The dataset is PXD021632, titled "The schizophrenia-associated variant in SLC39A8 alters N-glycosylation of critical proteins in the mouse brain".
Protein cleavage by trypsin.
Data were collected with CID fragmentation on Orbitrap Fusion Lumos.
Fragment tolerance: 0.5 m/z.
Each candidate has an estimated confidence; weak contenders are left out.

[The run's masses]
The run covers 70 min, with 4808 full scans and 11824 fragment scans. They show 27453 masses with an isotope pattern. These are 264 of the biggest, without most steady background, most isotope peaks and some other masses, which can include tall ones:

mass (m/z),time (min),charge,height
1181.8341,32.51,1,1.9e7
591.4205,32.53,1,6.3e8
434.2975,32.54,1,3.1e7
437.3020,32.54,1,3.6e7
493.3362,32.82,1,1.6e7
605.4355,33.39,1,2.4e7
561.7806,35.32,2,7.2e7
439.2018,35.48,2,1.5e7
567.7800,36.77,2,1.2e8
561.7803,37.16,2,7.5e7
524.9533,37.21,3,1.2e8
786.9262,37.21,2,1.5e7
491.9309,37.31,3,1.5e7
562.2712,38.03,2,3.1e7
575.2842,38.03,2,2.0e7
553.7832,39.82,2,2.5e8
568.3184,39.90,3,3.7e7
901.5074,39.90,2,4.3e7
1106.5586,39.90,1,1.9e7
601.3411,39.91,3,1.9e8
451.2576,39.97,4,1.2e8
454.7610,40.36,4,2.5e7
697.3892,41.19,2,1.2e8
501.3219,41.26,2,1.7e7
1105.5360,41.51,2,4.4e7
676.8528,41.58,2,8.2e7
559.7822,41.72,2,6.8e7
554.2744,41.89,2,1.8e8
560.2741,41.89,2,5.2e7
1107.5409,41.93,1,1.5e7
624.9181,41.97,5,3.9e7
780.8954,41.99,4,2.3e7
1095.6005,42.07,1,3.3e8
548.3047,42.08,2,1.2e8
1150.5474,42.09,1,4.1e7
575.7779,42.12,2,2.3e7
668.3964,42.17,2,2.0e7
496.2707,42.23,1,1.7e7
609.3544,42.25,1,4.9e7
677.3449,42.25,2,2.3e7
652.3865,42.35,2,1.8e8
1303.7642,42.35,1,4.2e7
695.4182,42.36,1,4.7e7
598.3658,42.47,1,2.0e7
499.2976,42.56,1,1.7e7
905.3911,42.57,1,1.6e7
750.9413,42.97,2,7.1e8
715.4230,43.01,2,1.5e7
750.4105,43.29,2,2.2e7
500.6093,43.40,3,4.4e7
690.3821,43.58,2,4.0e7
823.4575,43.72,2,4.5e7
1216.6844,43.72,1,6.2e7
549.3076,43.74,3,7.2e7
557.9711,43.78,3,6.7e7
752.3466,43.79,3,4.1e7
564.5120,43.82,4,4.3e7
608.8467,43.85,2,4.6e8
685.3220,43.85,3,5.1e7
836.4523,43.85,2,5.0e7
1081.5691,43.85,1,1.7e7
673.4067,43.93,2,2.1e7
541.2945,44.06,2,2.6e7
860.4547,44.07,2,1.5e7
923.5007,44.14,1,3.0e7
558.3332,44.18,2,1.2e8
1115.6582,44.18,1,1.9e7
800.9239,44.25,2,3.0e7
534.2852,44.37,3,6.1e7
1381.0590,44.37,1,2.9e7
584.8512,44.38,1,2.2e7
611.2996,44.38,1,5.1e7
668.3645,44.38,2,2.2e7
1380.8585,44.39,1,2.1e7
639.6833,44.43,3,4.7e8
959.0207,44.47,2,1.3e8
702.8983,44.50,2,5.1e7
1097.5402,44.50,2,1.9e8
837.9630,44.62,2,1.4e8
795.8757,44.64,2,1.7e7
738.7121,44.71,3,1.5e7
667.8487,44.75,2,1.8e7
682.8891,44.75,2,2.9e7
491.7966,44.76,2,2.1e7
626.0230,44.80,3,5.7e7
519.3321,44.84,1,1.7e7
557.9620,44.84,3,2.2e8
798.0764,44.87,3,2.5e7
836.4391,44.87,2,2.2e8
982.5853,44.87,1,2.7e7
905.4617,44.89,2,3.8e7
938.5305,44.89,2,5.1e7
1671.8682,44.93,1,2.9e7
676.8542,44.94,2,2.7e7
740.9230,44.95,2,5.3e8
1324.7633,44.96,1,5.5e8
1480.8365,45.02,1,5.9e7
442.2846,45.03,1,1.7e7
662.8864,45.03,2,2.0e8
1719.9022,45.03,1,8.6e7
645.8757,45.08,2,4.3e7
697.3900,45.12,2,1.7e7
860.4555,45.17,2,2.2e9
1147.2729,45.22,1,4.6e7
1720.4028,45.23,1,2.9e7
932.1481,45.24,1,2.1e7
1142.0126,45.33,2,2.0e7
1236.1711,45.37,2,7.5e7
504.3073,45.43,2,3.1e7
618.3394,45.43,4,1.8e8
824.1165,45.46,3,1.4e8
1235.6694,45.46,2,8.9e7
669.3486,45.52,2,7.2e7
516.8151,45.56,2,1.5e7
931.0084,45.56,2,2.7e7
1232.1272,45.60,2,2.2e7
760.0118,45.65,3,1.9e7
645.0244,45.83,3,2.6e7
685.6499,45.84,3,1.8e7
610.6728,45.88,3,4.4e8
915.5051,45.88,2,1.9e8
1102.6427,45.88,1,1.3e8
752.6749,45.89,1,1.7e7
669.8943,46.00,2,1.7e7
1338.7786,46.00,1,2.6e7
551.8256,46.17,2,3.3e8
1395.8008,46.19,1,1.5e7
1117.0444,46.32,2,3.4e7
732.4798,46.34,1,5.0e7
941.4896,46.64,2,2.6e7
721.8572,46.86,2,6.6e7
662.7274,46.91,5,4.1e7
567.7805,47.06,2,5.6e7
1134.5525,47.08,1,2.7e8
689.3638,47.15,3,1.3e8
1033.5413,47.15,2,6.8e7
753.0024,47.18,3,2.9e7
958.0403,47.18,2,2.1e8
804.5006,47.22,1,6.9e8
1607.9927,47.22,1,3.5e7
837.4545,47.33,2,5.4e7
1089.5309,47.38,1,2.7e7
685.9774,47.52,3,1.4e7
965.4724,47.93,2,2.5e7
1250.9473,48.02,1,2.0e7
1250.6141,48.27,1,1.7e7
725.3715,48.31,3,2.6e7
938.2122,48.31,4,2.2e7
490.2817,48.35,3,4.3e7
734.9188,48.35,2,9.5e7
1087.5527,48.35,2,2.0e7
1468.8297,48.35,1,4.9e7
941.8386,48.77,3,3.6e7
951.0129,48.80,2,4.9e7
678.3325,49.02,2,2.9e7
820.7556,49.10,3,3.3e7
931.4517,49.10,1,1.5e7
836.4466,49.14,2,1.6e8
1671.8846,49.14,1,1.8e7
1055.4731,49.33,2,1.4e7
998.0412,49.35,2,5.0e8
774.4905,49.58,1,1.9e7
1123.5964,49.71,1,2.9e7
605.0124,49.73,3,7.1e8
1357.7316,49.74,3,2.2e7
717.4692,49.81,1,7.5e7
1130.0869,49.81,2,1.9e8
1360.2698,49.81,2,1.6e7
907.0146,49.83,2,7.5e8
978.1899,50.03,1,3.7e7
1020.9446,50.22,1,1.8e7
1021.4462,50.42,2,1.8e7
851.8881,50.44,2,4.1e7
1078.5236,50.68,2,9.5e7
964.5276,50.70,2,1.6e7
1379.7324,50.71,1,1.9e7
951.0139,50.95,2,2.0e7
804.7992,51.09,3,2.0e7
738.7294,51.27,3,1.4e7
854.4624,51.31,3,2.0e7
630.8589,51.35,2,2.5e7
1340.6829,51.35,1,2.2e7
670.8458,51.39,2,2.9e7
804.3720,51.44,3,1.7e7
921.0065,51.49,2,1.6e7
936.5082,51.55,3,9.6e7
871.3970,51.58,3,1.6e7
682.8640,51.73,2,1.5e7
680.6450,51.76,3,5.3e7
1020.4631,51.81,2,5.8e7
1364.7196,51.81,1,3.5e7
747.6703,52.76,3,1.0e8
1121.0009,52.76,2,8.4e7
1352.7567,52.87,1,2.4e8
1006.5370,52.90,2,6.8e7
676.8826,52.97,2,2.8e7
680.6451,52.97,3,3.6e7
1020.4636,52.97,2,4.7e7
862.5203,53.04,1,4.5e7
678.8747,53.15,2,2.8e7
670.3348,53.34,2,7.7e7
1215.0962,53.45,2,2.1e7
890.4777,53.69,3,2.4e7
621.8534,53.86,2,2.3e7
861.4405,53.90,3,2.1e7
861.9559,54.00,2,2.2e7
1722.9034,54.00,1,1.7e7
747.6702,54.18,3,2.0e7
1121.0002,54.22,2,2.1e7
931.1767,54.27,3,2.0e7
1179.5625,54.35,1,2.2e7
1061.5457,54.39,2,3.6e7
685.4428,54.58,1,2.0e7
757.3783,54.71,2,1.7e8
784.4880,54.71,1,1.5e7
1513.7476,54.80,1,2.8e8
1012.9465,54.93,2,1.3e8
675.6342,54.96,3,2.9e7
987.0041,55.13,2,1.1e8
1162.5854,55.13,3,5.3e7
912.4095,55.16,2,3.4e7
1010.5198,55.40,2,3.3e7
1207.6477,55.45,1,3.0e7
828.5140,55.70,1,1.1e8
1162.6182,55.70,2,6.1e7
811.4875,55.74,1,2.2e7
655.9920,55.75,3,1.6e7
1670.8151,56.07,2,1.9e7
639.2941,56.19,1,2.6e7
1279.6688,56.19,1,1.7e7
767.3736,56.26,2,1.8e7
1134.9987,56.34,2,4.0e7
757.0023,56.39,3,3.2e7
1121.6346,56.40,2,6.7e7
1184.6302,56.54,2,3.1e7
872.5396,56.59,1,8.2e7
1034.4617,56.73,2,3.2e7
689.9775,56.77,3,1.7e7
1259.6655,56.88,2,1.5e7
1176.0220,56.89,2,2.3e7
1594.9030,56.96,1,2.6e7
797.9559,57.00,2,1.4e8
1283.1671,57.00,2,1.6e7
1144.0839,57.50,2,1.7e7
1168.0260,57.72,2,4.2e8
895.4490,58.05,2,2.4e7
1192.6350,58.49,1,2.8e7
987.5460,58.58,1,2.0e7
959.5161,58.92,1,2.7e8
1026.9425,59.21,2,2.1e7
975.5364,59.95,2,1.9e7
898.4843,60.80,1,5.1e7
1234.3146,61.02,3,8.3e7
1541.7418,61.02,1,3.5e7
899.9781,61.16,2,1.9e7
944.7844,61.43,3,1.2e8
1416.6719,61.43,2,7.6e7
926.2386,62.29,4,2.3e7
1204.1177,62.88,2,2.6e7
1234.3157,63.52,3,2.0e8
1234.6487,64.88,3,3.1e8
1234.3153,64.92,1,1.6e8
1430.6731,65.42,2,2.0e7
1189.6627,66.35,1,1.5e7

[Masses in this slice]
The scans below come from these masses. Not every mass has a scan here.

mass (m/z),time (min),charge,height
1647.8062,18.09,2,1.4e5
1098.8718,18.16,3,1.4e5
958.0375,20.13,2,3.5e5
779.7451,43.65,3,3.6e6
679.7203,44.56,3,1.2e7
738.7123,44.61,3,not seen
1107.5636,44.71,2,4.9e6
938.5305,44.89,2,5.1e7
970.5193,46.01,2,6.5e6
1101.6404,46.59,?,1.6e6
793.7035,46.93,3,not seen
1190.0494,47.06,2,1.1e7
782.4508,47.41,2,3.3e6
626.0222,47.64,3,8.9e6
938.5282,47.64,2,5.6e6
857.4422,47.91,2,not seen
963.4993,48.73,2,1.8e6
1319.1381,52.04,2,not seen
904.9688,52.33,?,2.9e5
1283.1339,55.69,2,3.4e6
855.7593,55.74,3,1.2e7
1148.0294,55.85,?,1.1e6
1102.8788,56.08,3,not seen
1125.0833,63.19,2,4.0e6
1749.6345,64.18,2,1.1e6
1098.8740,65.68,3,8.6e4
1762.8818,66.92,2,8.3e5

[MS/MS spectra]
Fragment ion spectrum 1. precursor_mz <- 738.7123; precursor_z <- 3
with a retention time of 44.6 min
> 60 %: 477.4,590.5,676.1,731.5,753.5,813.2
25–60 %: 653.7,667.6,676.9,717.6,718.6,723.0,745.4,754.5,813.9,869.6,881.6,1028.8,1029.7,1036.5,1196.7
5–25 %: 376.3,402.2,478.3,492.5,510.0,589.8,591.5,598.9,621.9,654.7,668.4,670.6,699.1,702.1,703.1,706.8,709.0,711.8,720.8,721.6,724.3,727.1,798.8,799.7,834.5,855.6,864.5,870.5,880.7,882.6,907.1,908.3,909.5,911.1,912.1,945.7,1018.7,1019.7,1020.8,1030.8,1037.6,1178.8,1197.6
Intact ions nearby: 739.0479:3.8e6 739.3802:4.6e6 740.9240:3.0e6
Fragment matches:
| m/z | ion |
|---|---|
| 376.3 | y1 |
| 477.4 | y2 |
| 590.5 | y3 |
| 753.5 | y4 |
| 881.6 | y5 |
| 1018.7 | y6 |
| 1178.8 | y7 |
| 907.1 | y12 2+ |
| 402.2 | b2 |
| 745.4 | b5 |
| 1036.5 | b7 |
| 1196.7 | b8 |
| 598.9 | b8 2+ |
| 667.6 | b9 2+ |
| 731.5 | b10 2+ |
| 813.2 | b11 2+ |
| 869.6 | b12 2+ |
| 864.5 | y5-NH3 |
| 911.1 | b13-H2O 2+ |
| 510.0 | y6 2+ or b7-H2O 2+ |
| 589.8 | y7 2+ or b8-H2O 2+ |
| 478.3 | y2 M+1 |
| 591.5 | y3 M+1 |
| 754.5 | y4 M+1 |
| 882.6 | y5 M+1 |
| 1019.7 | y6 M+1 |
| 1037.6 | b7 M+1 |
| 1197.6 | b8 M+1 |
Best candidate: [TMT6plex]-GN[Deamidated]ITEYQC[Carbamidomethyl]HQYITK[TMT6plex]
Est. probability: 95%
Other contenders: none in contention

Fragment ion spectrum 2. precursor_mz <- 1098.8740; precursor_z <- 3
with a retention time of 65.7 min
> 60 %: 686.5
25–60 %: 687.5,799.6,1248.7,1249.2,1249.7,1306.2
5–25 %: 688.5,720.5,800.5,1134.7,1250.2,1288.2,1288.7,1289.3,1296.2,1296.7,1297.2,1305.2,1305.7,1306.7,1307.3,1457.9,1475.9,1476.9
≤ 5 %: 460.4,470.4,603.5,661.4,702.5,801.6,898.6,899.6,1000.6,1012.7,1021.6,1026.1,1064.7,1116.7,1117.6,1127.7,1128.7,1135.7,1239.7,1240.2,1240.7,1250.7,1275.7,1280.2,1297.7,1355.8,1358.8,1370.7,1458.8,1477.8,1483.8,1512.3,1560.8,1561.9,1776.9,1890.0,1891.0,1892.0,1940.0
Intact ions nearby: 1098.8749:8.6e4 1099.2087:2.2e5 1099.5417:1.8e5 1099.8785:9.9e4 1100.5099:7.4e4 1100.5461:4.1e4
Fragment matches:
| m/z | ion |
|---|---|
| 460.4 | y3 |
| 686.5 | y5 |
| 799.6 | y6 |
| 898.6 | y7 |
| 1012.7 | y8 |
| 1127.7 | y9 |
| 1240.7 | y10 |
| 1355.8 | y11 |
| 1288.2 | y23 2+ |
| 470.4 | b5 |
| 720.5 | b7 |
| 1117.6 | b11 |
| 1275.7 | b13 |
| 1475.9 | b15 |
| 1940.0 | b19 |
| 1248.7 | b24 2+ |
| 1305.2 | b25 2+ |
| 1560.8 | b29 2+ |
| 702.5 | b7-H2O |
| 1457.9 | b15-H2O |
| 1296.2 | b25-H2O 2+ |
| 687.5 | y5 M+1 |
| 800.5 | y6 M+1 |
| 1128.7 | y9 M+1 |
| 1476.9 | b15 M+1 |
Best candidate: LSAVVSYPNADSATVSYDVDLDNVLPEWVR
Est. probability: 99%
Other contenders: none in contention

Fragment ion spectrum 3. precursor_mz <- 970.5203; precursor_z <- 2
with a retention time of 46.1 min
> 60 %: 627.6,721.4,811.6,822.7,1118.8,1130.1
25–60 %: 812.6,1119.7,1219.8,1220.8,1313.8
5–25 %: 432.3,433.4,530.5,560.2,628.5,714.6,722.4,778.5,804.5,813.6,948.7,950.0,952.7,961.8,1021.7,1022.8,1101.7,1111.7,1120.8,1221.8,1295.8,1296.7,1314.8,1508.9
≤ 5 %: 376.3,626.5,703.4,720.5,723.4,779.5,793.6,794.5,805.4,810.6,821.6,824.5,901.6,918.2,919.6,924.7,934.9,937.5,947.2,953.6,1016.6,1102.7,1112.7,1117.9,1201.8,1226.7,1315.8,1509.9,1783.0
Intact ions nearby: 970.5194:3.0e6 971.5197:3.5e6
Fragment matches:
| m/z | ion |
|---|---|
| 376.3 | y1 |
| 433.4 | y2 |
| 530.5 | y3 |
| 627.6 | y4 |
| 714.6 | y5 |
| 811.6 | y6 |
| 924.7 | y7 |
| 1021.7 | y8 |
| 1118.8 | y9 |
| 560.2 | y9 2+ |
| 1219.8 | y10 |
| 1508.9 | y13 |
| 432.3 | b2 |
| 721.4 | b5 |
| 919.6 | b7 |
| 1016.6 | b8 |
| 1226.7 | b10 |
| 1313.8 | b11 |
| 793.6 | y6-H2O |
| 1201.8 | y10-H2O |
| 703.4 | b5-H2O |
| 804.5 | b6-H2O |
| 901.6 | b7-H2O |
| 1111.7 | b9-H2O |
| 1295.8 | b11-H2O |
| 1101.7 | a9 or y9-NH3 |
| 961.8 | precursor-H2O 2+ |
| 628.5 | y4 M+1 |
| 722.4 | b5 M+1 |
| 812.6 | y6 M+1 |
| 1022.8 | y8 M+1 |
| 1119.7 | y9 M+1 |
| 1220.8 | y10 M+1 |
| 1314.8 | b11 M+1 |
| 1509.9 | y13 M+1 |
Best candidate: [TMT6plex]-SN[Deamidated]SSDTPPLPSPPGK[TMT6plex]
Est. probability: 98%
Other contenders: none in contention

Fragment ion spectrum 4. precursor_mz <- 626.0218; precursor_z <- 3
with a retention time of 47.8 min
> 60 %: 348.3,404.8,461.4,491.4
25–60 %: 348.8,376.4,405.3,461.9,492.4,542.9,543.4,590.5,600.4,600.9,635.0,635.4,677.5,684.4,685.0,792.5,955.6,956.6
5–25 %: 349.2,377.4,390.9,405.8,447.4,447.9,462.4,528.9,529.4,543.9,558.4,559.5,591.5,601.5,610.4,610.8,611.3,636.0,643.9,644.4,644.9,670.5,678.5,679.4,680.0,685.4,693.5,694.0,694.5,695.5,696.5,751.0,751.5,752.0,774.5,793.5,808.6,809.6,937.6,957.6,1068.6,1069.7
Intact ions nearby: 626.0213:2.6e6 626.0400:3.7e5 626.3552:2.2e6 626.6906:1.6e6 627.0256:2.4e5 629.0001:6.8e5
Fragment matches:
| m/z | ion |
|---|---|
| 376.4 | y1 |
| 491.4 | y2 |
| 590.5 | y3 |
| 677.5 | y4 |
| 792.5 | y5 |
| 955.6 | y6 |
| 1068.6 | y7 |
| 558.4 | b4 |
| 348.3 | b5 2+ |
| 808.6 | b6 |
| 404.8 | b6 2+ |
| 461.4 | b7 2+ |
| 542.9 | b8 2+ |
| 600.4 | b9 2+ |
| 643.9 | b10 2+ |
| 693.5 | b11 2+ |
| 751.0 | b12 2+ |
| 937.6 | y6-H2O |
| 635.0 | b10-H2O 2+ |
| 684.4 | b11-H2O 2+ |
| 695.5 | b5 or y10 2+ |
| 377.4 | y1 M+1 |
| 492.4 | y2 M+1 |
| 559.5 | b4 M+1 |
| 678.5 | y4 M+1 |
| 793.5 | y5 M+1 |
| 809.6 | b6 M+1 |
| 956.6 | y6 M+1 |
| 1069.7 | y7 M+1 |
Best candidate: [TMT6plex]-VGTAHIIYN[Deamidated]SVDK[TMT6plex]
Est. probability: 99%
Other contenders: none in contention

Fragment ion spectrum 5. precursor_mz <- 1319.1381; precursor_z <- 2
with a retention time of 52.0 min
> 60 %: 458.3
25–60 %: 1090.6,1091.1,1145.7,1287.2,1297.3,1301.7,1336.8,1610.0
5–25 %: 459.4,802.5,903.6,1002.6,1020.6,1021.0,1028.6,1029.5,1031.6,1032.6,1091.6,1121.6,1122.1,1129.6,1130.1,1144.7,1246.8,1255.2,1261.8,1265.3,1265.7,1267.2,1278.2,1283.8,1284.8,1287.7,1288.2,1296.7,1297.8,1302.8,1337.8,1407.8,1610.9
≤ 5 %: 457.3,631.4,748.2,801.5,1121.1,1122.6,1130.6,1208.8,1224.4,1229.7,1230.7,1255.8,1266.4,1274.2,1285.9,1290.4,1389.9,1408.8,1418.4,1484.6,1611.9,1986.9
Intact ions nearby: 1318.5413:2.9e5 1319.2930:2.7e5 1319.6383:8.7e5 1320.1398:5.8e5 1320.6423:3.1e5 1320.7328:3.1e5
Fragment matches:
| m/z | ion |
|---|---|
| 1336.8 | y11 |
| 1407.8 | y12 |
| 1610.0 | y14 |
| 1090.6 | y19 2+ |
| 458.3 | b2 |
| 1028.6 | b7 |
| 1129.6 | b8 |
| 1230.7 | b9 |
| 1301.7 | b10 |
| 631.4 | y5-NH3 |
| 1020.6 | y8-H2O |
| 1389.9 | y12-H2O |
| 1283.8 | b10-H2O |
| 459.4 | b2 M+1 |
| 1029.5 | b7 M+1 |
| 1302.8 | b10 M+1 |
| 1337.8 | y11 M+1 |
| 1408.8 | y12 M+1 |
| 1610.9 | y14 M+1 |
Best candidate: [TMT6plex]-LDPPC[Carbamidomethyl]TN[Deamidated]TTAPSNYLNNPYVR
Est. probability: 80%
Other contenders: none in contention

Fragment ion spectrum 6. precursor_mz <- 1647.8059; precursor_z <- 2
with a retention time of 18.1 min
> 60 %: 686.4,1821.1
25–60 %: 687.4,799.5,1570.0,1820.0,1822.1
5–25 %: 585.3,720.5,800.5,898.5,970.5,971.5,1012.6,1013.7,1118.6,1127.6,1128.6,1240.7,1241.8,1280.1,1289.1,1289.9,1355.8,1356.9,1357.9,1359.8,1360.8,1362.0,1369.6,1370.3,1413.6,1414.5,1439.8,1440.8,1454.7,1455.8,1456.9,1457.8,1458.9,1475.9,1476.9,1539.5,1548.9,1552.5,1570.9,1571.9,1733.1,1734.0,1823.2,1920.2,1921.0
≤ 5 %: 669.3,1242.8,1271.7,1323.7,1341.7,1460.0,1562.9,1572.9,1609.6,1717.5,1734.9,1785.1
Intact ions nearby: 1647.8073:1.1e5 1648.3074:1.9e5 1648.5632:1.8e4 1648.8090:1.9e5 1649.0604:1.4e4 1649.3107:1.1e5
Same neutral mass as scan 2, at another charge, but 48 min earlier. Recurring here: scan 2's b15, y5, y6, y7, y8, y9, y10 and y11.
Fragment matches:
| m/z | ion |
|---|---|
| 686.4 | y5 |
| 799.5 | y6 |
| 898.5 | y7 |
| 1012.6 | y8 |
| 1127.6 | y9 |
| 1240.7 | y10 |
| 1355.8 | y11 |
| 1454.7 | y12 |
| 1570.0 | y13 |
| 1733.1 | y14 |
| 1820.0 | y15 |
| 1413.6 | y25 2+ |
| 720.5 | b7 |
| 1475.9 | b15 |
| 1562.9 | b16 |
| 669.3 | y5-NH3 |
| 1359.8 | b14-NH3 |
| 1457.8 | b15-H2O |
| 1458.9 | b15-NH3 |
| 687.4 | y5 M+1 |
| 800.5 | y6 M+1 |
| 1013.7 | y8 M+1 |
| 1128.6 | y9 M+1 |
| 1241.8 | y10 M+1 |
| 1360.8 | b14-NH3 M+1 |
| 1460.0 | b15-NH3 M+1 |
| 1476.9 | b15 M+1 |
| 1570.9 | y13 M+1 |
Best candidate: LSAVVSYPNADSATVSYDVDLDNVLPEWVR
Est. probability: 90%
Other contenders: none in contention

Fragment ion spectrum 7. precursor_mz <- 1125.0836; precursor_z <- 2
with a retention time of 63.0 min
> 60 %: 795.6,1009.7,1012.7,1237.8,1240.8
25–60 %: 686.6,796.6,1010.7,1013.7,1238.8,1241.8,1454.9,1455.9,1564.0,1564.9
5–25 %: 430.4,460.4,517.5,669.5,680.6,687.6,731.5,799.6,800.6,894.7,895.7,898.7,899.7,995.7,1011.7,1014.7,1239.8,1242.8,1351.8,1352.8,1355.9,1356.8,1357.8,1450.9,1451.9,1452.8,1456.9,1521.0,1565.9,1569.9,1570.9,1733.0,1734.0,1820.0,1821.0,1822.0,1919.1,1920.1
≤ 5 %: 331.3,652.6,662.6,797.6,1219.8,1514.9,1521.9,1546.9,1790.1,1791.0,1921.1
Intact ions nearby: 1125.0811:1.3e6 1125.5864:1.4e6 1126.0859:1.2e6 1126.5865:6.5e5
Relative to scan 6, this peptide measures about 1045.44 Da lighter. Recurring here: that scan's y7, y8, y10, y11, y12, y13, y14 and y15. Moved by the same mass: that scan's b15 to 430.4 (b2 here), b16 to 517.5 (b3 here).
Fragment matches:
| m/z | ion |
|---|---|
| 460.4 | y3 |
| 686.6 | y5 |
| 799.6 | y6 |
| 898.7 | y7 |
| 1012.7 | y8 |
| 1240.8 | y10 |
| 1355.9 | y11 |
| 1454.9 | y12 |
| 1569.9 | y13 |
| 1733.0 | y14 |
| 1820.0 | y15 |
| 1919.1 | y16 |
| 331.3 | b1 |
| 430.4 | b2 |
| 517.5 | b3 |
| 680.6 | b4 |
| 795.6 | b5 |
| 894.7 | b6 |
| 1009.7 | b7 |
| 1237.8 | b9 |
| 1351.8 | b10 |
| 1450.9 | b11 |
| 1564.0 | b12 |
| 1790.1 | b14 |
| 995.7 | y8-NH3 |
| 662.6 | b4-H2O |
| 1219.8 | b9-H2O |
| 1546.9 | b12-NH3 |
| 652.6 | a4 |
| 687.6 | y5 M+1 |
| 796.6 | b5 M+1 |
| 800.6 | y6 M+1 |
| 895.7 | b6 M+1 |
| 1010.7 | b7 M+1 |
| 1013.7 | y8 M+1 |
| 1238.8 | b9 M+1 |
| 1241.8 | y10 M+1 |
| 1352.8 | b10 M+1 |
| 1356.8 | y11 M+1 |
| 1451.9 | b11 M+1 |
| 1455.9 | y12 M+1 |
| 1564.9 | b12 M+1 |
| 1570.9 | y13 M+1 |
| 1734.0 | y14 M+1 |
| 1791.0 | b14 M+1 |
| 1821.0 | y15 M+1 |
| 1920.1 | y16 M+1 |
Best candidate: [TMT6plex]-TVSYDVDLDNVLPEWVR
Est. probability: 99%
Other contenders: none in contention

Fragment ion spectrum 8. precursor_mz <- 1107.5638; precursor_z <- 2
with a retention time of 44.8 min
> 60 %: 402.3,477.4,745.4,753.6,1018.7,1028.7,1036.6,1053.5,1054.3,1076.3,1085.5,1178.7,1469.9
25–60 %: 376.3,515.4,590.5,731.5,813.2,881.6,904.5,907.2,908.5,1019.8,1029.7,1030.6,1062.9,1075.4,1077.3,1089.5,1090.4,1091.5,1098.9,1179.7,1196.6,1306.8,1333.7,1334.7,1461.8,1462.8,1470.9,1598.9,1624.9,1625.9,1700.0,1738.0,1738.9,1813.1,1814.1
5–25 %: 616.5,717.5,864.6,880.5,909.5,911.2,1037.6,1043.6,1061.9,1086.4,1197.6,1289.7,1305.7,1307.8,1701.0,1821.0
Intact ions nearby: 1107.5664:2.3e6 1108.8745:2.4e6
The same neutral mass as scan 1, at another charge and at about the same time. Shared peaks include scan 1's y1, y2, y3, y4, y5, y6, y7 and y12 2+.
Fragment matches:
| m/z | ion |
|---|---|
| 376.3 | y1 |
| 477.4 | y2 |
| 590.5 | y3 |
| 753.6 | y4 |
| 881.6 | y5 |
| 1018.7 | y6 |
| 1178.7 | y7 |
| 1306.8 | y8 |
| 1469.9 | y9 |
| 1598.9 | y10 |
| 1700.0 | y11 |
| 1813.1 | y12 |
| 907.2 | y12 2+ |
| 402.3 | b2 |
| 515.4 | b3 |
| 616.5 | b4 |
| 745.4 | b5 |
| 908.5 | b6 |
| 1036.6 | b7 |
| 1196.6 | b8 |
| 1333.7 | b9 |
| 1461.8 | b10 |
| 731.5 | b10 2+ |
| 1624.9 | b11 |
| 813.2 | b11 2+ |
| 1738.0 | b12 |
| 864.6 | y5-NH3 |
| 1289.7 | y8-NH3 |
| 1821.0 | b13-H2O |
| 911.2 | b13-H2O 2+ |
| 717.5 | a5 |
| 880.5 | a6 |
| 1305.7 | a9 |
| 1098.9 | precursor-H2O 2+ |
| 909.5 | b6 M+1 |
| 1019.8 | y6 M+1 |
| 1037.6 | b7 M+1 |
| 1179.7 | y7 M+1 |
| 1197.6 | b8 M+1 |
| 1307.8 | y8 M+1 |
| 1334.7 | b9 M+1 |
| 1462.8 | b10 M+1 |
| 1470.9 | y9 M+1 |
| 1625.9 | b11 M+1 |
| 1701.0 | y11 M+1 |
| 1738.9 | b12 M+1 |
| 1814.1 | y12 M+1 |
Best candidate: [TMT6plex]-GN[Deamidated]ITEYQC[Carbamidomethyl]HQYITK[TMT6plex]
Est. probability: 99%
Other contenders: none in contention

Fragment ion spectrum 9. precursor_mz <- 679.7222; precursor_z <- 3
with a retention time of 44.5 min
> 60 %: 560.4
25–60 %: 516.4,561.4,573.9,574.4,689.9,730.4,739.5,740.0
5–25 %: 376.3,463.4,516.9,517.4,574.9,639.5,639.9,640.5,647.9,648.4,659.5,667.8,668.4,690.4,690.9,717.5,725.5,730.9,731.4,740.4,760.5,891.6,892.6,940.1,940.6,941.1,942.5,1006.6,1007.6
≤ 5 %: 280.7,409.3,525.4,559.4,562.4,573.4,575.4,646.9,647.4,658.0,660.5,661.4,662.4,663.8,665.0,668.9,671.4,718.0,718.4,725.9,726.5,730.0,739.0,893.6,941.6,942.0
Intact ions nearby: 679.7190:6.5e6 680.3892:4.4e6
Fragment matches:
| m/z | ion |
|---|---|
| 376.3 | y1 |
| 463.4 | y2 |
| 560.4 | y3 |
| 659.5 | y4 |
| 760.5 | y5 |
| 891.6 | y6 |
| 1006.6 | y7 |
| 409.3 | b3 2+ |
| 516.4 | b5 2+ |
| 573.9 | b6 2+ |
| 639.5 | b7 2+ |
| 689.9 | b8 2+ |
| 739.5 | b9 2+ |
| 730.4 | b9-H2O 2+ |
| 892.6 | y6 M+1 |
| 1007.6 | y7 M+1 |
Best candidate: [TMT6plex]-TK[TMT6plex]EVDN[Deamidated]MTVPSK[TMT6plex]
Est. probability: 98%
Other contenders: none in contention

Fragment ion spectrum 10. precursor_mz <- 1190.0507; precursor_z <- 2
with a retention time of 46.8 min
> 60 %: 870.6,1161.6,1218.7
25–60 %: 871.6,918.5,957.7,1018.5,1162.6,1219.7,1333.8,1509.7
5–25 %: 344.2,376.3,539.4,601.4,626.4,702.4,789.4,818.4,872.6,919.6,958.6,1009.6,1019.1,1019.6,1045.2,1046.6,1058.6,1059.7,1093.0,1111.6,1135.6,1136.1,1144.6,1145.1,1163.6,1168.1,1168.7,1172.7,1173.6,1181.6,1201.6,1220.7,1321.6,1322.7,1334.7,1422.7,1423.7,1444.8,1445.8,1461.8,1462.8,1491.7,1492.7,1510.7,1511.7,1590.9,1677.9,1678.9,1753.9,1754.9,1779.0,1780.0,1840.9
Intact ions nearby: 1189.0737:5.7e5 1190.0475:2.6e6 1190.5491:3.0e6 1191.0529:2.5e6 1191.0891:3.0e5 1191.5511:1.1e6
Fragment matches:
| m/z | ion |
|---|---|
| 376.3 | y1 |
| 539.4 | y2 |
| 626.4 | y3 |
| 870.6 | y5 |
| 957.7 | y6 |
| 1058.6 | y7 |
| 1218.7 | y8 |
| 1333.8 | y9 |
| 1461.8 | y10 |
| 1590.9 | y11 |
| 1677.9 | y12 |
| 1779.0 | y13 |
| 1018.5 | y15 2+ |
| 344.2 | b1 |
| 601.4 | b3 |
| 702.4 | b4 |
| 789.4 | b5 |
| 918.5 | b6 |
| 1046.6 | b7 |
| 1161.6 | b8 |
| 1321.6 | b9 |
| 1422.7 | b10 |
| 1509.7 | b11 |
| 1753.9 | b13 |
| 1840.9 | b14 |
| 1201.6 | y8-NH3 |
| 1444.8 | y10-NH3 |
| 1009.6 | y15-H2O 2+ |
| 1144.6 | b8-NH3 |
| 1491.7 | b11-H2O |
| 871.6 | y5 M+1 |
| 919.6 | b6 M+1 |
| 958.6 | y6 M+1 |
| 1059.7 | y7 M+1 |
| 1162.6 | b8 M+1 |
| 1219.7 | y8 M+1 |
| 1322.7 | b9 M+1 |
| 1334.7 | y9 M+1 |
| 1423.7 | b10 M+1 |
| 1445.8 | y10-NH3 M+1 |
| 1462.8 | y10 M+1 |
| 1510.7 | b11 M+1 |
| 1678.9 | y12 M+1 |
| 1754.9 | b13 M+1 |
| 1780.0 | y13 M+1 |
Best candidate: [TMT6plex]-NPC[Carbamidomethyl]TSEQN[Deamidated]C[Carbamidomethyl]TSPFSYK[TMT6plex]
Est. probability: 99%
Other contenders: none in contention

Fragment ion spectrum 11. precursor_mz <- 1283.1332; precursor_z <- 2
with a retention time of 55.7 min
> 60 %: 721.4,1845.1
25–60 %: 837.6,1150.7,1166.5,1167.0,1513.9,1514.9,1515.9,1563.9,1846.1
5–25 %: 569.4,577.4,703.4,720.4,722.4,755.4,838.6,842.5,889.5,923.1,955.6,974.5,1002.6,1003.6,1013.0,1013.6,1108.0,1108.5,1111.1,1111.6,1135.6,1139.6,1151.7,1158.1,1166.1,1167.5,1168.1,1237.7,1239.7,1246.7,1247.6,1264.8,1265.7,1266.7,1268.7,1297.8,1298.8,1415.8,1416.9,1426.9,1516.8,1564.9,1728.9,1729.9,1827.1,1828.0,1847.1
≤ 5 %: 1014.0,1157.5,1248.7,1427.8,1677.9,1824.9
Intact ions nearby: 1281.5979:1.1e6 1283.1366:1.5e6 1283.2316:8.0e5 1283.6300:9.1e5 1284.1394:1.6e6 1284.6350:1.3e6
Fragment matches:
| m/z | ion |
|---|---|
| 577.4 | y3 |
| 837.6 | y5 |
| 1150.7 | y8 |
| 1297.8 | y9 |
| 1426.9 | y10 |
| 1563.9 | y11 |
| 1845.1 | y14 |
| 923.1 | y14 2+ |
| 1111.1 | y17 2+ |
| 721.4 | b4 |
| 889.5 | b6 |
| 1002.6 | b7 |
| 1139.6 | b8 |
| 1268.7 | b9 |
| 1415.8 | b10 |
| 1728.9 | b13 |
| 1827.1 | y14-H2O |
| 703.4 | b4-H2O |
| 1824.9 | b14-NH3 |
| 974.5 | a7 |
| 722.4 | b4 M+1 |
| 838.6 | y5 M+1 |
| 1003.6 | b7 M+1 |
| 1151.7 | y8 M+1 |
| 1298.8 | y9 M+1 |
| 1416.9 | b10 M+1 |
| 1427.8 | y10 M+1 |
| 1564.9 | y11 M+1 |
| 1729.9 | b13 M+1 |
| 1846.1 | y14 M+1 |
Best candidate: [TMT6plex]-N[Deamidated]C[Carbamidomethyl]TDPAIHEFPTDLFSNK[TMT6plex]
Est. probability: 90%
Other contenders: none in contention

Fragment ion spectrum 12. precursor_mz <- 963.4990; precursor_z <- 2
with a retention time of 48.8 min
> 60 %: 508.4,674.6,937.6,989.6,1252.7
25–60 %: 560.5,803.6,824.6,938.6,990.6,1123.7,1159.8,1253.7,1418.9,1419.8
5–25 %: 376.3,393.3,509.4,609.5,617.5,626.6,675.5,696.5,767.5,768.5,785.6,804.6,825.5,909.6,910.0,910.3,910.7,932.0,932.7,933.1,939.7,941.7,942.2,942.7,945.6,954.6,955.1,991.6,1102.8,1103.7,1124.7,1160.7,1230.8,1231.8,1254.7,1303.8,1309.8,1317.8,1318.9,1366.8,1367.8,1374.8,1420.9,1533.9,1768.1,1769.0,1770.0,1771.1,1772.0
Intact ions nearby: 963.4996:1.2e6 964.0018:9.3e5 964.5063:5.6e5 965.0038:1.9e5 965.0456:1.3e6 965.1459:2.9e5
Fragment matches:
| m/z | ion |
|---|---|
| 376.3 | y1 |
| 560.5 | y3 |
| 617.5 | y4 |
| 674.6 | y5 |
| 803.6 | y6 |
| 989.6 | y7 |
| 1102.8 | y8 |
| 1159.8 | y9 |
| 1230.8 | y10 |
| 1317.8 | y11 |
| 1418.9 | y12 |
| 1533.9 | y13 |
| 393.3 | b1 |
| 508.4 | b2 |
| 609.5 | b3 |
| 696.5 | b4 |
| 767.5 | b5 |
| 824.6 | b6 |
| 937.6 | b7 |
| 1123.7 | b8 |
| 1252.7 | b9 |
| 1309.8 | b10 |
| 1366.8 | b11 |
| 785.6 | y6-H2O |
| 909.6 | a7 |
| 954.6 | precursor-H2O 2+ |
| 509.4 | b2 M+1 |
| 675.5 | y5 M+1 |
| 768.5 | b5 M+1 |
| 804.6 | y6 M+1 |
| 825.5 | b6 M+1 |
| 938.6 | b7 M+1 |
| 990.6 | y7 M+1 |
| 1103.7 | y8 M+1 |
| 1124.7 | b8 M+1 |
| 1160.7 | y9 M+1 |
| 1231.8 | y10 M+1 |
| 1253.7 | b9 M+1 |
| 1318.9 | y11 M+1 |
| 1367.8 | b11 M+1 |
| 1419.8 | y12 M+1 |
Best candidate: [TMT6plex]-YN[Deamidated]TSAGIWEGGPSK[TMT6plex]
Est. probability: 99%
Other contenders: none in contention

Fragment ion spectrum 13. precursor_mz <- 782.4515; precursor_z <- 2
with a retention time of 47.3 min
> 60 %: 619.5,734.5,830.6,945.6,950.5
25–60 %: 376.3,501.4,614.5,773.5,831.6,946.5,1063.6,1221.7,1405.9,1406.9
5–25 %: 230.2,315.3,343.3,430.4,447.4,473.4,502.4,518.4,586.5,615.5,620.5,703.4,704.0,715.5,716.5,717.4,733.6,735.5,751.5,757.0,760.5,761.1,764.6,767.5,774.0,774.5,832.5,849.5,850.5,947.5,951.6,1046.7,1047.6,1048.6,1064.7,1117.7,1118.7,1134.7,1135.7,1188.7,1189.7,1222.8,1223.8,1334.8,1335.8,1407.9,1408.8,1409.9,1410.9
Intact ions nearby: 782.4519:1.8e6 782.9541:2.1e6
Fragment matches:
| m/z | ion |
|---|---|
| 376.3 | y1 |
| 447.4 | y2 |
| 518.4 | y3 |
| 619.5 | y4 |
| 734.5 | y5 |
| 849.5 | y6 |
| 950.5 | y7 |
| 1063.6 | y8 |
| 1134.7 | y9 |
| 1221.7 | y10 |
| 343.3 | b1 |
| 430.4 | b2 |
| 501.4 | b3 |
| 614.5 | b4 |
| 715.5 | b5 |
| 830.6 | b6 |
| 945.6 | b7 |
| 1046.7 | b8 |
| 1117.7 | b9 |
| 1188.7 | b10 |
| 315.3 | a1 |
| 473.4 | a3 |
| 586.5 | a4 |
| 773.5 | precursor-H2O 2+ |
| 502.4 | b3 M+1 |
| 615.5 | b4 M+1 |
| 620.5 | y4 M+1 |
| 735.5 | y5 M+1 |
| 850.5 | y6 M+1 |
| 946.5 | b7 M+1 |
| 951.6 | y7 M+1 |
| 1047.6 | b8 M+1 |
| 1064.7 | y8 M+1 |
| 1118.7 | b9 M+1 |
| 1135.7 | y9 M+1 |
| 1189.7 | b10 M+1 |
| 1222.8 | y10 M+1 |
Best candidate: [TMT6plex]-LSAITN[Deamidated]DTAAK[TMT6plex]
Est. probability: 99%
Other contenders: none in contention

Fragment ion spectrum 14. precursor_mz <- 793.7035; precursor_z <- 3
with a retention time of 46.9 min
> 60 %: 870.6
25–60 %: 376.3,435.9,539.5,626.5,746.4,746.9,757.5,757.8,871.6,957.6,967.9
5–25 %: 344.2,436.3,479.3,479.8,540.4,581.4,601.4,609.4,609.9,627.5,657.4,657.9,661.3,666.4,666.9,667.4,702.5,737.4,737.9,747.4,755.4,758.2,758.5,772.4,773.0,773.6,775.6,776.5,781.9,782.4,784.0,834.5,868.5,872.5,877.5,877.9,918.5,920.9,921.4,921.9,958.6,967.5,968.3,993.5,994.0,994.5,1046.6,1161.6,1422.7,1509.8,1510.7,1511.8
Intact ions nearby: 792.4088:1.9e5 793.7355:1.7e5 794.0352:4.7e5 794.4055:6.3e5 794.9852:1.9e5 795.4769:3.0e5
The same neutral mass as scan 10, at another charge and at about the same time. Recurring here: scan 10's b8, b10, b11, y1, y2, y3, y5 and y6.
Fragment matches:
| m/z | ion |
|---|---|
| 376.3 | y1 |
| 539.5 | y2 |
| 626.5 | y3 |
| 773.6 | y4 |
| 870.6 | y5 |
| 435.9 | y5 2+ |
| 957.6 | y6 |
| 479.3 | y6 2+ |
| 609.9 | y8 2+ |
| 344.2 | b1 |
| 601.4 | b3 |
| 702.5 | b4 |
| 918.5 | b6 |
| 1046.6 | b7 |
| 1161.6 | b8 |
| 581.4 | b8 2+ |
| 661.3 | b9 2+ |
| 1422.7 | b10 |
| 1509.8 | b11 |
| 755.4 | b11 2+ |
| 877.5 | b13 2+ |
| 920.9 | b14 2+ |
| 609.4 | y3-NH3 |
| 772.4 | b5-NH3 |
| 746.4 | b11-H2O 2+ |
| 868.5 | b13-H2O 2+ |
| 993.5 | b15-H2O 2+ |
| 540.4 | y2 M+1 |
| 627.5 | y3 M+1 |
| 871.6 | y5 M+1 |
| 958.6 | y6 M+1 |
| 1510.7 | b11 M+1 |
Best candidate: [TMT6plex]-NPC[Carbamidomethyl]TSEQN[Deamidated]C[Carbamidomethyl]TSPFSYK[TMT6plex]
Est. probability: 95%
Other contenders: none in contention

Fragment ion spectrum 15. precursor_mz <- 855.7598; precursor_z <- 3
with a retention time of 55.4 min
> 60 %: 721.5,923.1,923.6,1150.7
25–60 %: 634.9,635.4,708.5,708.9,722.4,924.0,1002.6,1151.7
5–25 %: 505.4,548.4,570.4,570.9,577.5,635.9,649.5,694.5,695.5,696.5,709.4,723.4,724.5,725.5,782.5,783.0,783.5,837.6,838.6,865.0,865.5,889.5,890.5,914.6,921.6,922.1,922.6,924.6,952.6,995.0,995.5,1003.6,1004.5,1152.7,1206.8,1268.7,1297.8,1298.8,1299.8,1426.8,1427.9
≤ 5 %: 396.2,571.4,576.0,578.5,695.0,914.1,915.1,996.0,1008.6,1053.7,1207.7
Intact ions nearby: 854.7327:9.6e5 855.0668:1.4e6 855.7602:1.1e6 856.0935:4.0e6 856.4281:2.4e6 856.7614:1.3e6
Same neutral mass as scan 11, at another charge and at about the same time. Recurring here: that scan's b7, b9, y3, y5, y8, y9, y10 and y14 2+.
Fragment matches:
| m/z | ion |
|---|---|
| 577.5 | y3 |
| 724.5 | y4 |
| 837.6 | y5 |
| 952.6 | y6 |
| 1053.7 | y7 |
| 1150.7 | y8 |
| 576.0 | y8 2+ |
| 1297.8 | y9 |
| 649.5 | y9 2+ |
| 1426.8 | y10 |
| 782.5 | y11 2+ |
| 923.1 | y14 2+ |
| 505.4 | b2 |
| 721.5 | b4 |
| 889.5 | b6 |
| 1002.6 | b7 |
| 570.4 | b8 2+ |
| 1268.7 | b9 |
| 634.9 | b9 2+ |
| 708.5 | b10 2+ |
| 865.0 | b13 2+ |
| 921.6 | b14 2+ |
| 995.0 | b15 2+ |
| 914.1 | y14-H2O 2+ |
| 722.4 | b4 M+1 |
| 725.5 | y4 M+1 |
| 838.6 | y5 M+1 |
| 890.5 | b6 M+1 |
| 1003.6 | b7 M+1 |
| 1151.7 | y8 M+1 |
| 1298.8 | y9 M+1 |
| 1427.9 | y10 M+1 |
Best candidate: [TMT6plex]-N[Deamidated]C[Carbamidomethyl]TDPAIHEFPTDLFSNK[TMT6plex]
Est. probability: 95%
Other contenders: none in contention

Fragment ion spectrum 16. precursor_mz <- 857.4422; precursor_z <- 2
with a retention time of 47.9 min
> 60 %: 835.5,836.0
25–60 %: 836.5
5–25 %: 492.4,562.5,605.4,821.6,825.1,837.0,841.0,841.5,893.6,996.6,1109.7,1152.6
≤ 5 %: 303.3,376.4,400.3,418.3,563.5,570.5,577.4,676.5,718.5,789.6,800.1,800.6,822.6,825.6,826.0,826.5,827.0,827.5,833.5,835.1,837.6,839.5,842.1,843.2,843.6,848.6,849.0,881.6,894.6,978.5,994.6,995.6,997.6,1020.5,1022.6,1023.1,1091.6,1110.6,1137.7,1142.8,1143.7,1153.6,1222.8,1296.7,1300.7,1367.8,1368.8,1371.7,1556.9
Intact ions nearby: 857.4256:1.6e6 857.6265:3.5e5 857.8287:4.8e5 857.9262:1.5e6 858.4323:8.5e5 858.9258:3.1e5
Fragment matches:
| m/z | ion |
|---|---|
| 376.4 | y1 |
| 562.5 | y2 |
| 821.6 | y5 |
| 1137.7 | y8 |
| 1300.7 | y9 |
| 1371.7 | y10 |
| 577.4 | b3 |
| 893.6 | b6 |
| 1152.6 | b9 |
| 1020.5 | b8-NH3 |
| 848.6 | precursor-H2O 2+ |
| 563.5 | y2 M+1 |
| 822.6 | y5 M+1 |
| 894.6 | b6 M+1 |
| 1153.6 | b9 M+1 |
Best candidate: [TMT6plex]-IAYSNN[Deamidated]GSDWK[TMT6plex]
Est. probability: 60%
Other contenders: none in contention

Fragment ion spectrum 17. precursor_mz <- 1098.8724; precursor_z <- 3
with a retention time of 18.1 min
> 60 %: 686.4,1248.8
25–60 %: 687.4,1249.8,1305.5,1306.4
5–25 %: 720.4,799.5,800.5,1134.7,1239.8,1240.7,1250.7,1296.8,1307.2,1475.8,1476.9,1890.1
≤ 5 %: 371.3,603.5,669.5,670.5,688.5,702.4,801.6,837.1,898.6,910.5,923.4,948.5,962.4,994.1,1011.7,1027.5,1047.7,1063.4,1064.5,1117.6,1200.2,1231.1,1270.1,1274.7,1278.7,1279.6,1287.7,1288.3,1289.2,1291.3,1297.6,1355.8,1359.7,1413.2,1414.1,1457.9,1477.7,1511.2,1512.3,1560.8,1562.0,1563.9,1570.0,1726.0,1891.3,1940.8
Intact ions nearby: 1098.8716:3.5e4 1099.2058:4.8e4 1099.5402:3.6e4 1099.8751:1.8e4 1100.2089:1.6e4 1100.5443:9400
The same neutral mass as scan 6, at another charge and at about the same time. Recurring here: scan 6's b7, b15, y5, y6, y7, y11, y13 and y25 2+.
Fragment matches:
| m/z | ion |
|---|---|
| 686.4 | y5 |
| 799.5 | y6 |
| 898.6 | y7 |
| 1355.8 | y11 |
| 1570.0 | y13 |
| 910.5 | y15 2+ |
| 1288.3 | y23 2+ |
| 1413.2 | y25 2+ |
| 1512.3 | y27 2+ |
| 371.3 | b4 |
| 720.4 | b7 |
| 1117.6 | b11 |
| 1475.8 | b15 |
| 1248.8 | b24 2+ |
| 1305.5 | b25 2+ |
| 1511.2 | b28 2+ |
| 1560.8 | b29 2+ |
| 702.4 | b7-H2O |
| 1359.7 | b14-NH3 |
| 1457.9 | b15-H2O |
| 687.4 | y5 M+1 |
| 800.5 | y6 M+1 |
| 1476.9 | b15 M+1 |
Best candidate: LSAVVSYPNADSATVSYDVDLDNVLPEWVR
Est. probability: 90%
Other contenders: none in contention

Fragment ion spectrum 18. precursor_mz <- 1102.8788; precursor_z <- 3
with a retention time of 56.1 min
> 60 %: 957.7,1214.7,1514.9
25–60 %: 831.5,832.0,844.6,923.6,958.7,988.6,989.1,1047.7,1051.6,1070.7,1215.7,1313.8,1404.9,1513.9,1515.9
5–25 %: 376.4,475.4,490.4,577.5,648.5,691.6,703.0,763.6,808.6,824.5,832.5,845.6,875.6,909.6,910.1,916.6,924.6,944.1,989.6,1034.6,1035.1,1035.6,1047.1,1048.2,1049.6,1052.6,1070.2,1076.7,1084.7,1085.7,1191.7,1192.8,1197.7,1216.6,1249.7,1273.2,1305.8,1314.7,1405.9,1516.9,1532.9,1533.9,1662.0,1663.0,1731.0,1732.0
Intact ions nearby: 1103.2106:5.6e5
Fragment matches:
| m/z | ion |
|---|---|
| 376.4 | y1 |
| 490.4 | y2 |
| 577.5 | y3 |
| 648.5 | y4 |
| 763.6 | y5 |
| 923.6 | y6 |
| 1051.6 | y7 |
| 1214.7 | y8 |
| 1313.8 | y9 |
| 844.6 | b6 |
| 957.7 | b7 |
| 1191.7 | b9 |
| 1305.8 | b10 |
| 1404.9 | b11 |
| 703.0 | b11 2+ |
| 1532.9 | b12 |
| 1662.0 | b13 |
| 831.5 | b13 2+ |
| 1047.1 | b18 2+ |
| 1034.6 | y7-NH3 |
| 1197.7 | y8-NH3 |
| 1049.6 | y17-H2O 2+ |
| 1514.9 | b12-H2O |
| 1731.0 | b14-H2O |
| 909.6 | b15-H2O 2+ |
| 988.6 | b17-H2O 2+ |
| 845.6 | b6 M+1 |
| 924.6 | y6 M+1 |
| 958.7 | b7 M+1 |
| 1052.6 | y7 M+1 |
| 1215.7 | y8 M+1 |
| 1314.7 | y9 M+1 |
| 1405.9 | b11 M+1 |
| 1515.9 | b12-H2O M+1 |
| 1533.9 | b12 M+1 |
| 1663.0 | b13 M+1 |
| 1732.0 | b14-H2O M+1 |
Best candidate: [TMT6plex]-IDGDTIIFSNVQESSSAVYQC[Carbamidomethyl]N[Deamidated]ASNK[TMT6plex]
Est. probability: 98%
Other contenders: none in contention

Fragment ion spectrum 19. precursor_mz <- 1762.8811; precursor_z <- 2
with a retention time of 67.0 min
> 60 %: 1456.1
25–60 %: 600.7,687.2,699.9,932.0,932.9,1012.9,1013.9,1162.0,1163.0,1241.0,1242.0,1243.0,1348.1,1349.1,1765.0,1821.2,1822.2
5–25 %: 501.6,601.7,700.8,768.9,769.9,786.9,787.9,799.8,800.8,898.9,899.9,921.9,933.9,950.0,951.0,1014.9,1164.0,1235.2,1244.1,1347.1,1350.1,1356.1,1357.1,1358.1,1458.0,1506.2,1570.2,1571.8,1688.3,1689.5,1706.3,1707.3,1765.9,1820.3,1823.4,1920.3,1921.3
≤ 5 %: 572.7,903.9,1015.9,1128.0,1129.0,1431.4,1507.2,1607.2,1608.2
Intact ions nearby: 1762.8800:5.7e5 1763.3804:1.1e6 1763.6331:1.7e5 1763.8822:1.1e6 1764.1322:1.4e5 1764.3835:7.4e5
Compared with scan 2, this peptide measures about 230.15 Da heavier. The peaks in common include scan 2's y6, y7, y8, y9, y10 and y11. Moved by the same mass: scan 2's b11 to 1348.1, b13 to 1506.2, b15 to 1706.3.
Fragment matches:
| m/z | ion |
|---|---|
| 799.8 | y6 |
| 898.9 | y7 |
| 1012.9 | y8 |
| 1128.0 | y9 |
| 1241.0 | y10 |
| 1356.1 | y11 |
| 1570.2 | y13 |
| 1820.3 | y15 |
| 501.6 | b3 |
| 600.7 | b4 |
| 699.9 | b5 |
| 786.9 | b6 |
| 950.0 | b7 |
| 1162.0 | b9 |
| 1348.1 | b11 |
| 1506.2 | b13 |
| 1607.2 | b14 |
| 1706.3 | b15 |
| 768.9 | b6-H2O |
| 932.0 | b7-H2O |
| 1688.3 | b15-H2O |
| 572.7 | a4 |
| 921.9 | a7 |
| 601.7 | b4 M+1 |
| 700.8 | b5 M+1 |
| 769.9 | b6-H2O M+1 |
| 787.9 | b6 M+1 |
| 800.8 | y6 M+1 |
| 899.9 | y7 M+1 |
| 932.9 | b7-H2O M+1 |
| 951.0 | b7 M+1 |
| 1163.0 | b9 M+1 |
| 1349.1 | b11 M+1 |
| 1507.2 | b13 M+1 |
| 1608.2 | b14 M+1 |
| 1707.3 | b15 M+1 |
Best candidate: [TMT6plex]-LSAVVSYPN[Deamidated]ADSATVSYDVDLDNVLPEWVR
Est. probability: 75%
Other contenders: [TMT6plex]-LSAVVSYPNADSATVSYDVDLDN[Deamidated]VLPEWVR (prob. 10%)

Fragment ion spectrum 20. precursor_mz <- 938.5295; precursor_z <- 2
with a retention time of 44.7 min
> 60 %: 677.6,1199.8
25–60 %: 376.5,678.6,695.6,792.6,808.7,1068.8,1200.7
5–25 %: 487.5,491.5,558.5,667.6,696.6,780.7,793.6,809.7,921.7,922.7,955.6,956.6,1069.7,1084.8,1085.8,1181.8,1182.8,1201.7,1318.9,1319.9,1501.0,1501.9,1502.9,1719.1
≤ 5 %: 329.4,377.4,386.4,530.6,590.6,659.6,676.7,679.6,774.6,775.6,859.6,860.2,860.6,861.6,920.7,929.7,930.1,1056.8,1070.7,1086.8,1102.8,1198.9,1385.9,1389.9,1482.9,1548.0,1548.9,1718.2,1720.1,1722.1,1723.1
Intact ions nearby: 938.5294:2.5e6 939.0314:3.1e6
The same neutral mass as scan 4, in a different charge state, but 3 min earlier. The peaks in common include scan 4's b6, y1, y2, y3, y4, y5, y6 and y7.
Fragment matches:
| m/z | ion |
|---|---|
| 376.5 | y1 |
| 491.5 | y2 |
| 590.6 | y3 |
| 677.6 | y4 |
| 792.6 | y5 |
| 955.6 | y6 |
| 1068.8 | y7 |
| 1181.8 | y8 |
| 1318.9 | y9 |
| 1389.9 | y10 |
| 1548.0 | y12 |
| 329.4 | b1 |
| 386.4 | b2 |
| 487.5 | b3 |
| 558.5 | b4 |
| 695.6 | b5 |
| 808.7 | b6 |
| 921.7 | b7 |
| 1084.8 | b8 |
| 1199.8 | b9 |
| 1385.9 | b11 |
| 1501.0 | b12 |
| 659.6 | y4-H2O |
| 775.6 | y5-NH3 |
| 1482.9 | b12-H2O |
| 530.6 | a4 |
| 667.6 | a5 |
| 780.7 | a6 |
| 1056.8 | a8 |
| 929.7 | precursor-H2O 2+ |
| 377.4 | y1 M+1 |
| 678.6 | y4 M+1 |
| 696.6 | b5 M+1 |
| 793.6 | y5 M+1 |
| 809.7 | b6 M+1 |
| 922.7 | b7 M+1 |
| 956.6 | y6 M+1 |
| 1069.7 | y7 M+1 |
| 1085.8 | b8 M+1 |
| 1200.7 | b9 M+1 |
| 1319.9 | y9 M+1 |
| 1501.9 | b12 M+1 |
| 1548.9 | y12 M+1 |
Best candidate: [TMT6plex]-VGTAHIIYN[Deamidated]SVDK[TMT6plex]
Est. probability: 98%
Other contenders: none in contention

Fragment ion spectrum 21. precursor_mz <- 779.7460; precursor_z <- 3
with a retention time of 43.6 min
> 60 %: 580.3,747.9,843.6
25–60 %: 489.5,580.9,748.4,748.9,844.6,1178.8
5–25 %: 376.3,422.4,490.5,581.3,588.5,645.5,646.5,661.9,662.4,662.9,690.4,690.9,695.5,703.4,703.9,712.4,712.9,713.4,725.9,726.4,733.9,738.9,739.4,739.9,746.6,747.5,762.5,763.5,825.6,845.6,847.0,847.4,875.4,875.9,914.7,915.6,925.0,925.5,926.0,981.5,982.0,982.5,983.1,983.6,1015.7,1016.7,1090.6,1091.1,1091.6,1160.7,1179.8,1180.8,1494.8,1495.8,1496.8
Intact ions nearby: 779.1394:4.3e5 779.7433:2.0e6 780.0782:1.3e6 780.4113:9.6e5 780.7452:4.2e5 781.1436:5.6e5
Fragment matches:
| m/z | ion |
|---|---|
| 376.3 | y1 |
| 489.5 | y2 |
| 588.5 | y3 |
| 645.5 | y4 |
| 746.6 | y5 |
| 843.6 | y6 |
| 422.4 | y6 2+ |
| 914.7 | y7 |
| 1015.7 | y8 |
| 1178.8 | y9 |
| 580.3 | b8 2+ |
| 661.9 | b9 2+ |
| 712.4 | b10 2+ |
| 1494.8 | b11 |
| 747.9 | b11 2+ |
| 847.0 | b13 2+ |
| 875.4 | b14 2+ |
| 925.0 | b15 2+ |
| 981.5 | b16 2+ |
| 825.6 | y6-H2O |
| 1160.7 | y9-H2O |
| 738.9 | b11-H2O 2+ |
| 490.5 | y2 M+1 |
| 646.5 | y4 M+1 |
| 844.6 | y6 M+1 |
| 915.6 | y7 M+1 |
| 1016.7 | y8 M+1 |
| 1179.8 | y9 M+1 |
| 1495.8 | b11 M+1 |
Best candidate: [TMT6plex]-RGPEC[Carbamidomethyl]SQN[Deamidated]YTAPTGVIK[TMT6plex]
Est. probability: 90%
Other contenders: [TMT6plex]-RGPEC[Carbamidomethyl]SQ[Deamidated]NYTAPTGVIK[TMT6plex] (prob. 10%)

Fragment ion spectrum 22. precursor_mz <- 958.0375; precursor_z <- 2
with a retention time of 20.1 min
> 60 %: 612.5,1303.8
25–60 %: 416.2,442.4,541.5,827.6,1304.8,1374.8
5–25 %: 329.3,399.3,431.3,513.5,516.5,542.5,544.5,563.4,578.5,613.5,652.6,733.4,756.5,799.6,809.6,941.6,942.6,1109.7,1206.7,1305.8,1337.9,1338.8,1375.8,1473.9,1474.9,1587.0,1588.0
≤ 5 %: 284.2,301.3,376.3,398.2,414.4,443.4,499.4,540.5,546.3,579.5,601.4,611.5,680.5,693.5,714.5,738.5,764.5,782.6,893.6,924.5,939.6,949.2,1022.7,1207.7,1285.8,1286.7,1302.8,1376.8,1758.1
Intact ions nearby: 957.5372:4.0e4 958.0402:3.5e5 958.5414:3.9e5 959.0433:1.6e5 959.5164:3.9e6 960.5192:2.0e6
Fragment matches:
| m/z | ion |
|---|---|
| 376.3 | y1 |
| 578.5 | y3 |
| 693.5 | y4 |
| 764.5 | y5 |
| 1109.7 | y8 |
| 1206.7 | y9 |
| 1303.8 | y10 |
| 652.6 | y10 2+ |
| 1374.8 | y11 |
| 1473.9 | y12 |
| 1587.0 | y13 |
| 329.3 | b1 |
| 442.4 | b2 |
| 541.5 | b3 |
| 612.5 | b4 |
| 1337.9 | b11 |
| 1285.8 | y10-H2O |
| 301.3 | a1 |
| 414.4 | a2 |
| 513.5 | a3 |
| 949.2 | precursor-H2O 2+ |
| 443.4 | b2 M+1 |
| 542.5 | b3 M+1 |
| 579.5 | y3 M+1 |
| 613.5 | b4 M+1 |
| 1207.7 | y9 M+1 |
| 1304.8 | y10 M+1 |
| 1338.8 | b11 M+1 |
| 1375.8 | y11 M+1 |
| 1474.9 | y12 M+1 |
| 1588.0 | y13 M+1 |
Best candidate: [TMT6plex]-VLVAPPSEEAN[Deamidated]TTK[TMT6plex]
Est. probability: 99%
Other contenders: none in contention

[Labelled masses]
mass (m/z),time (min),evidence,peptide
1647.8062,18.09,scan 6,LSAVVSYPNADSATVSYDVDLDNVLPEWVR
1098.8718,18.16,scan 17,LSAVVSYPNADSATVSYDVDLDNVLPEWVR
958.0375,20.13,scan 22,[TMT6plex]-VLVAPPSEEAN[Deamidated]TTK[TMT6plex]
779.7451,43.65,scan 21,[TMT6plex]-RGPEC[Carbamidomethyl]SQN[Deamidated]YTAPTGVIK[TMT6plex] (site uncertain)
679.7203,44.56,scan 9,[TMT6plex]-TK[TMT6plex]EVDN[Deamidated]MTVPSK[TMT6plex]
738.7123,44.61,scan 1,[TMT6plex]-GN[Deamidated]ITEYQC[Carbamidomethyl]HQYITK[TMT6plex]
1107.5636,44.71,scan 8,[TMT6plex]-GN[Deamidated]ITEYQC[Carbamidomethyl]HQYITK[TMT6plex]
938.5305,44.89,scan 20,[TMT6plex]-VGTAHIIYN[Deamidated]SVDK[TMT6plex]
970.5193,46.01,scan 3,[TMT6plex]-SN[Deamidated]SSDTPPLPSPPGK[TMT6plex]
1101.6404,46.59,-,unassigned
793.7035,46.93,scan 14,[TMT6plex]-NPC[Carbamidomethyl]TSEQN[Deamidated]C[Carbamidomethyl]TSPFSYK[TMT6plex]
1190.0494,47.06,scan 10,[TMT6plex]-NPC[Carbamidomethyl]TSEQN[Deamidated]C[Carbamidomethyl]TSPFSYK[TMT6plex]
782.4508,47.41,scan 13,[TMT6plex]-LSAITN[Deamidated]DTAAK[TMT6plex]
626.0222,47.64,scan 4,[TMT6plex]-VGTAHIIYN[Deamidated]SVDK[TMT6plex]
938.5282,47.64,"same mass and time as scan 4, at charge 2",[TMT6plex]-VGTAHIIYN[Deamidated]SVDK[TMT6plex]
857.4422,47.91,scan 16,[TMT6plex]-IAYSNN[Deamidated]GSDWK[TMT6plex] (uncertain)
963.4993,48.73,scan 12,[TMT6plex]-YN[Deamidated]TSAGIWEGGPSK[TMT6plex]
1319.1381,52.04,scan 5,[TMT6plex]-LDPPC[Carbamidomethyl]TN[Deamidated]TTAPSNYLNNPYVR (uncertain)
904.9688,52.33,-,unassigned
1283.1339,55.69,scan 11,[TMT6plex]-N[Deamidated]C[Carbamidomethyl]TDPAIHEFPTDLFSNK[TMT6plex]
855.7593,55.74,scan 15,[TMT6plex]-N[Deamidated]C[Carbamidomethyl]TDPAIHEFPTDLFSNK[TMT6plex]
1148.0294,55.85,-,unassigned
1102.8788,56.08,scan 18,[TMT6plex]-IDGDTIIFSNVQESSSAVYQC[Carbamidomethyl]N[Deamidated]ASNK[TMT6plex]
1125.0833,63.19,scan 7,[TMT6plex]-TVSYDVDLDNVLPEWVR
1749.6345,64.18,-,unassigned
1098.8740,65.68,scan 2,LSAVVSYPNADSATVSYDVDLDNVLPEWVR
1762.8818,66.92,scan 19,[TMT6plex]-LSAVVSYPN[Deamidated]ADSATVSYDVDLDNVLPEWVR (site uncertain)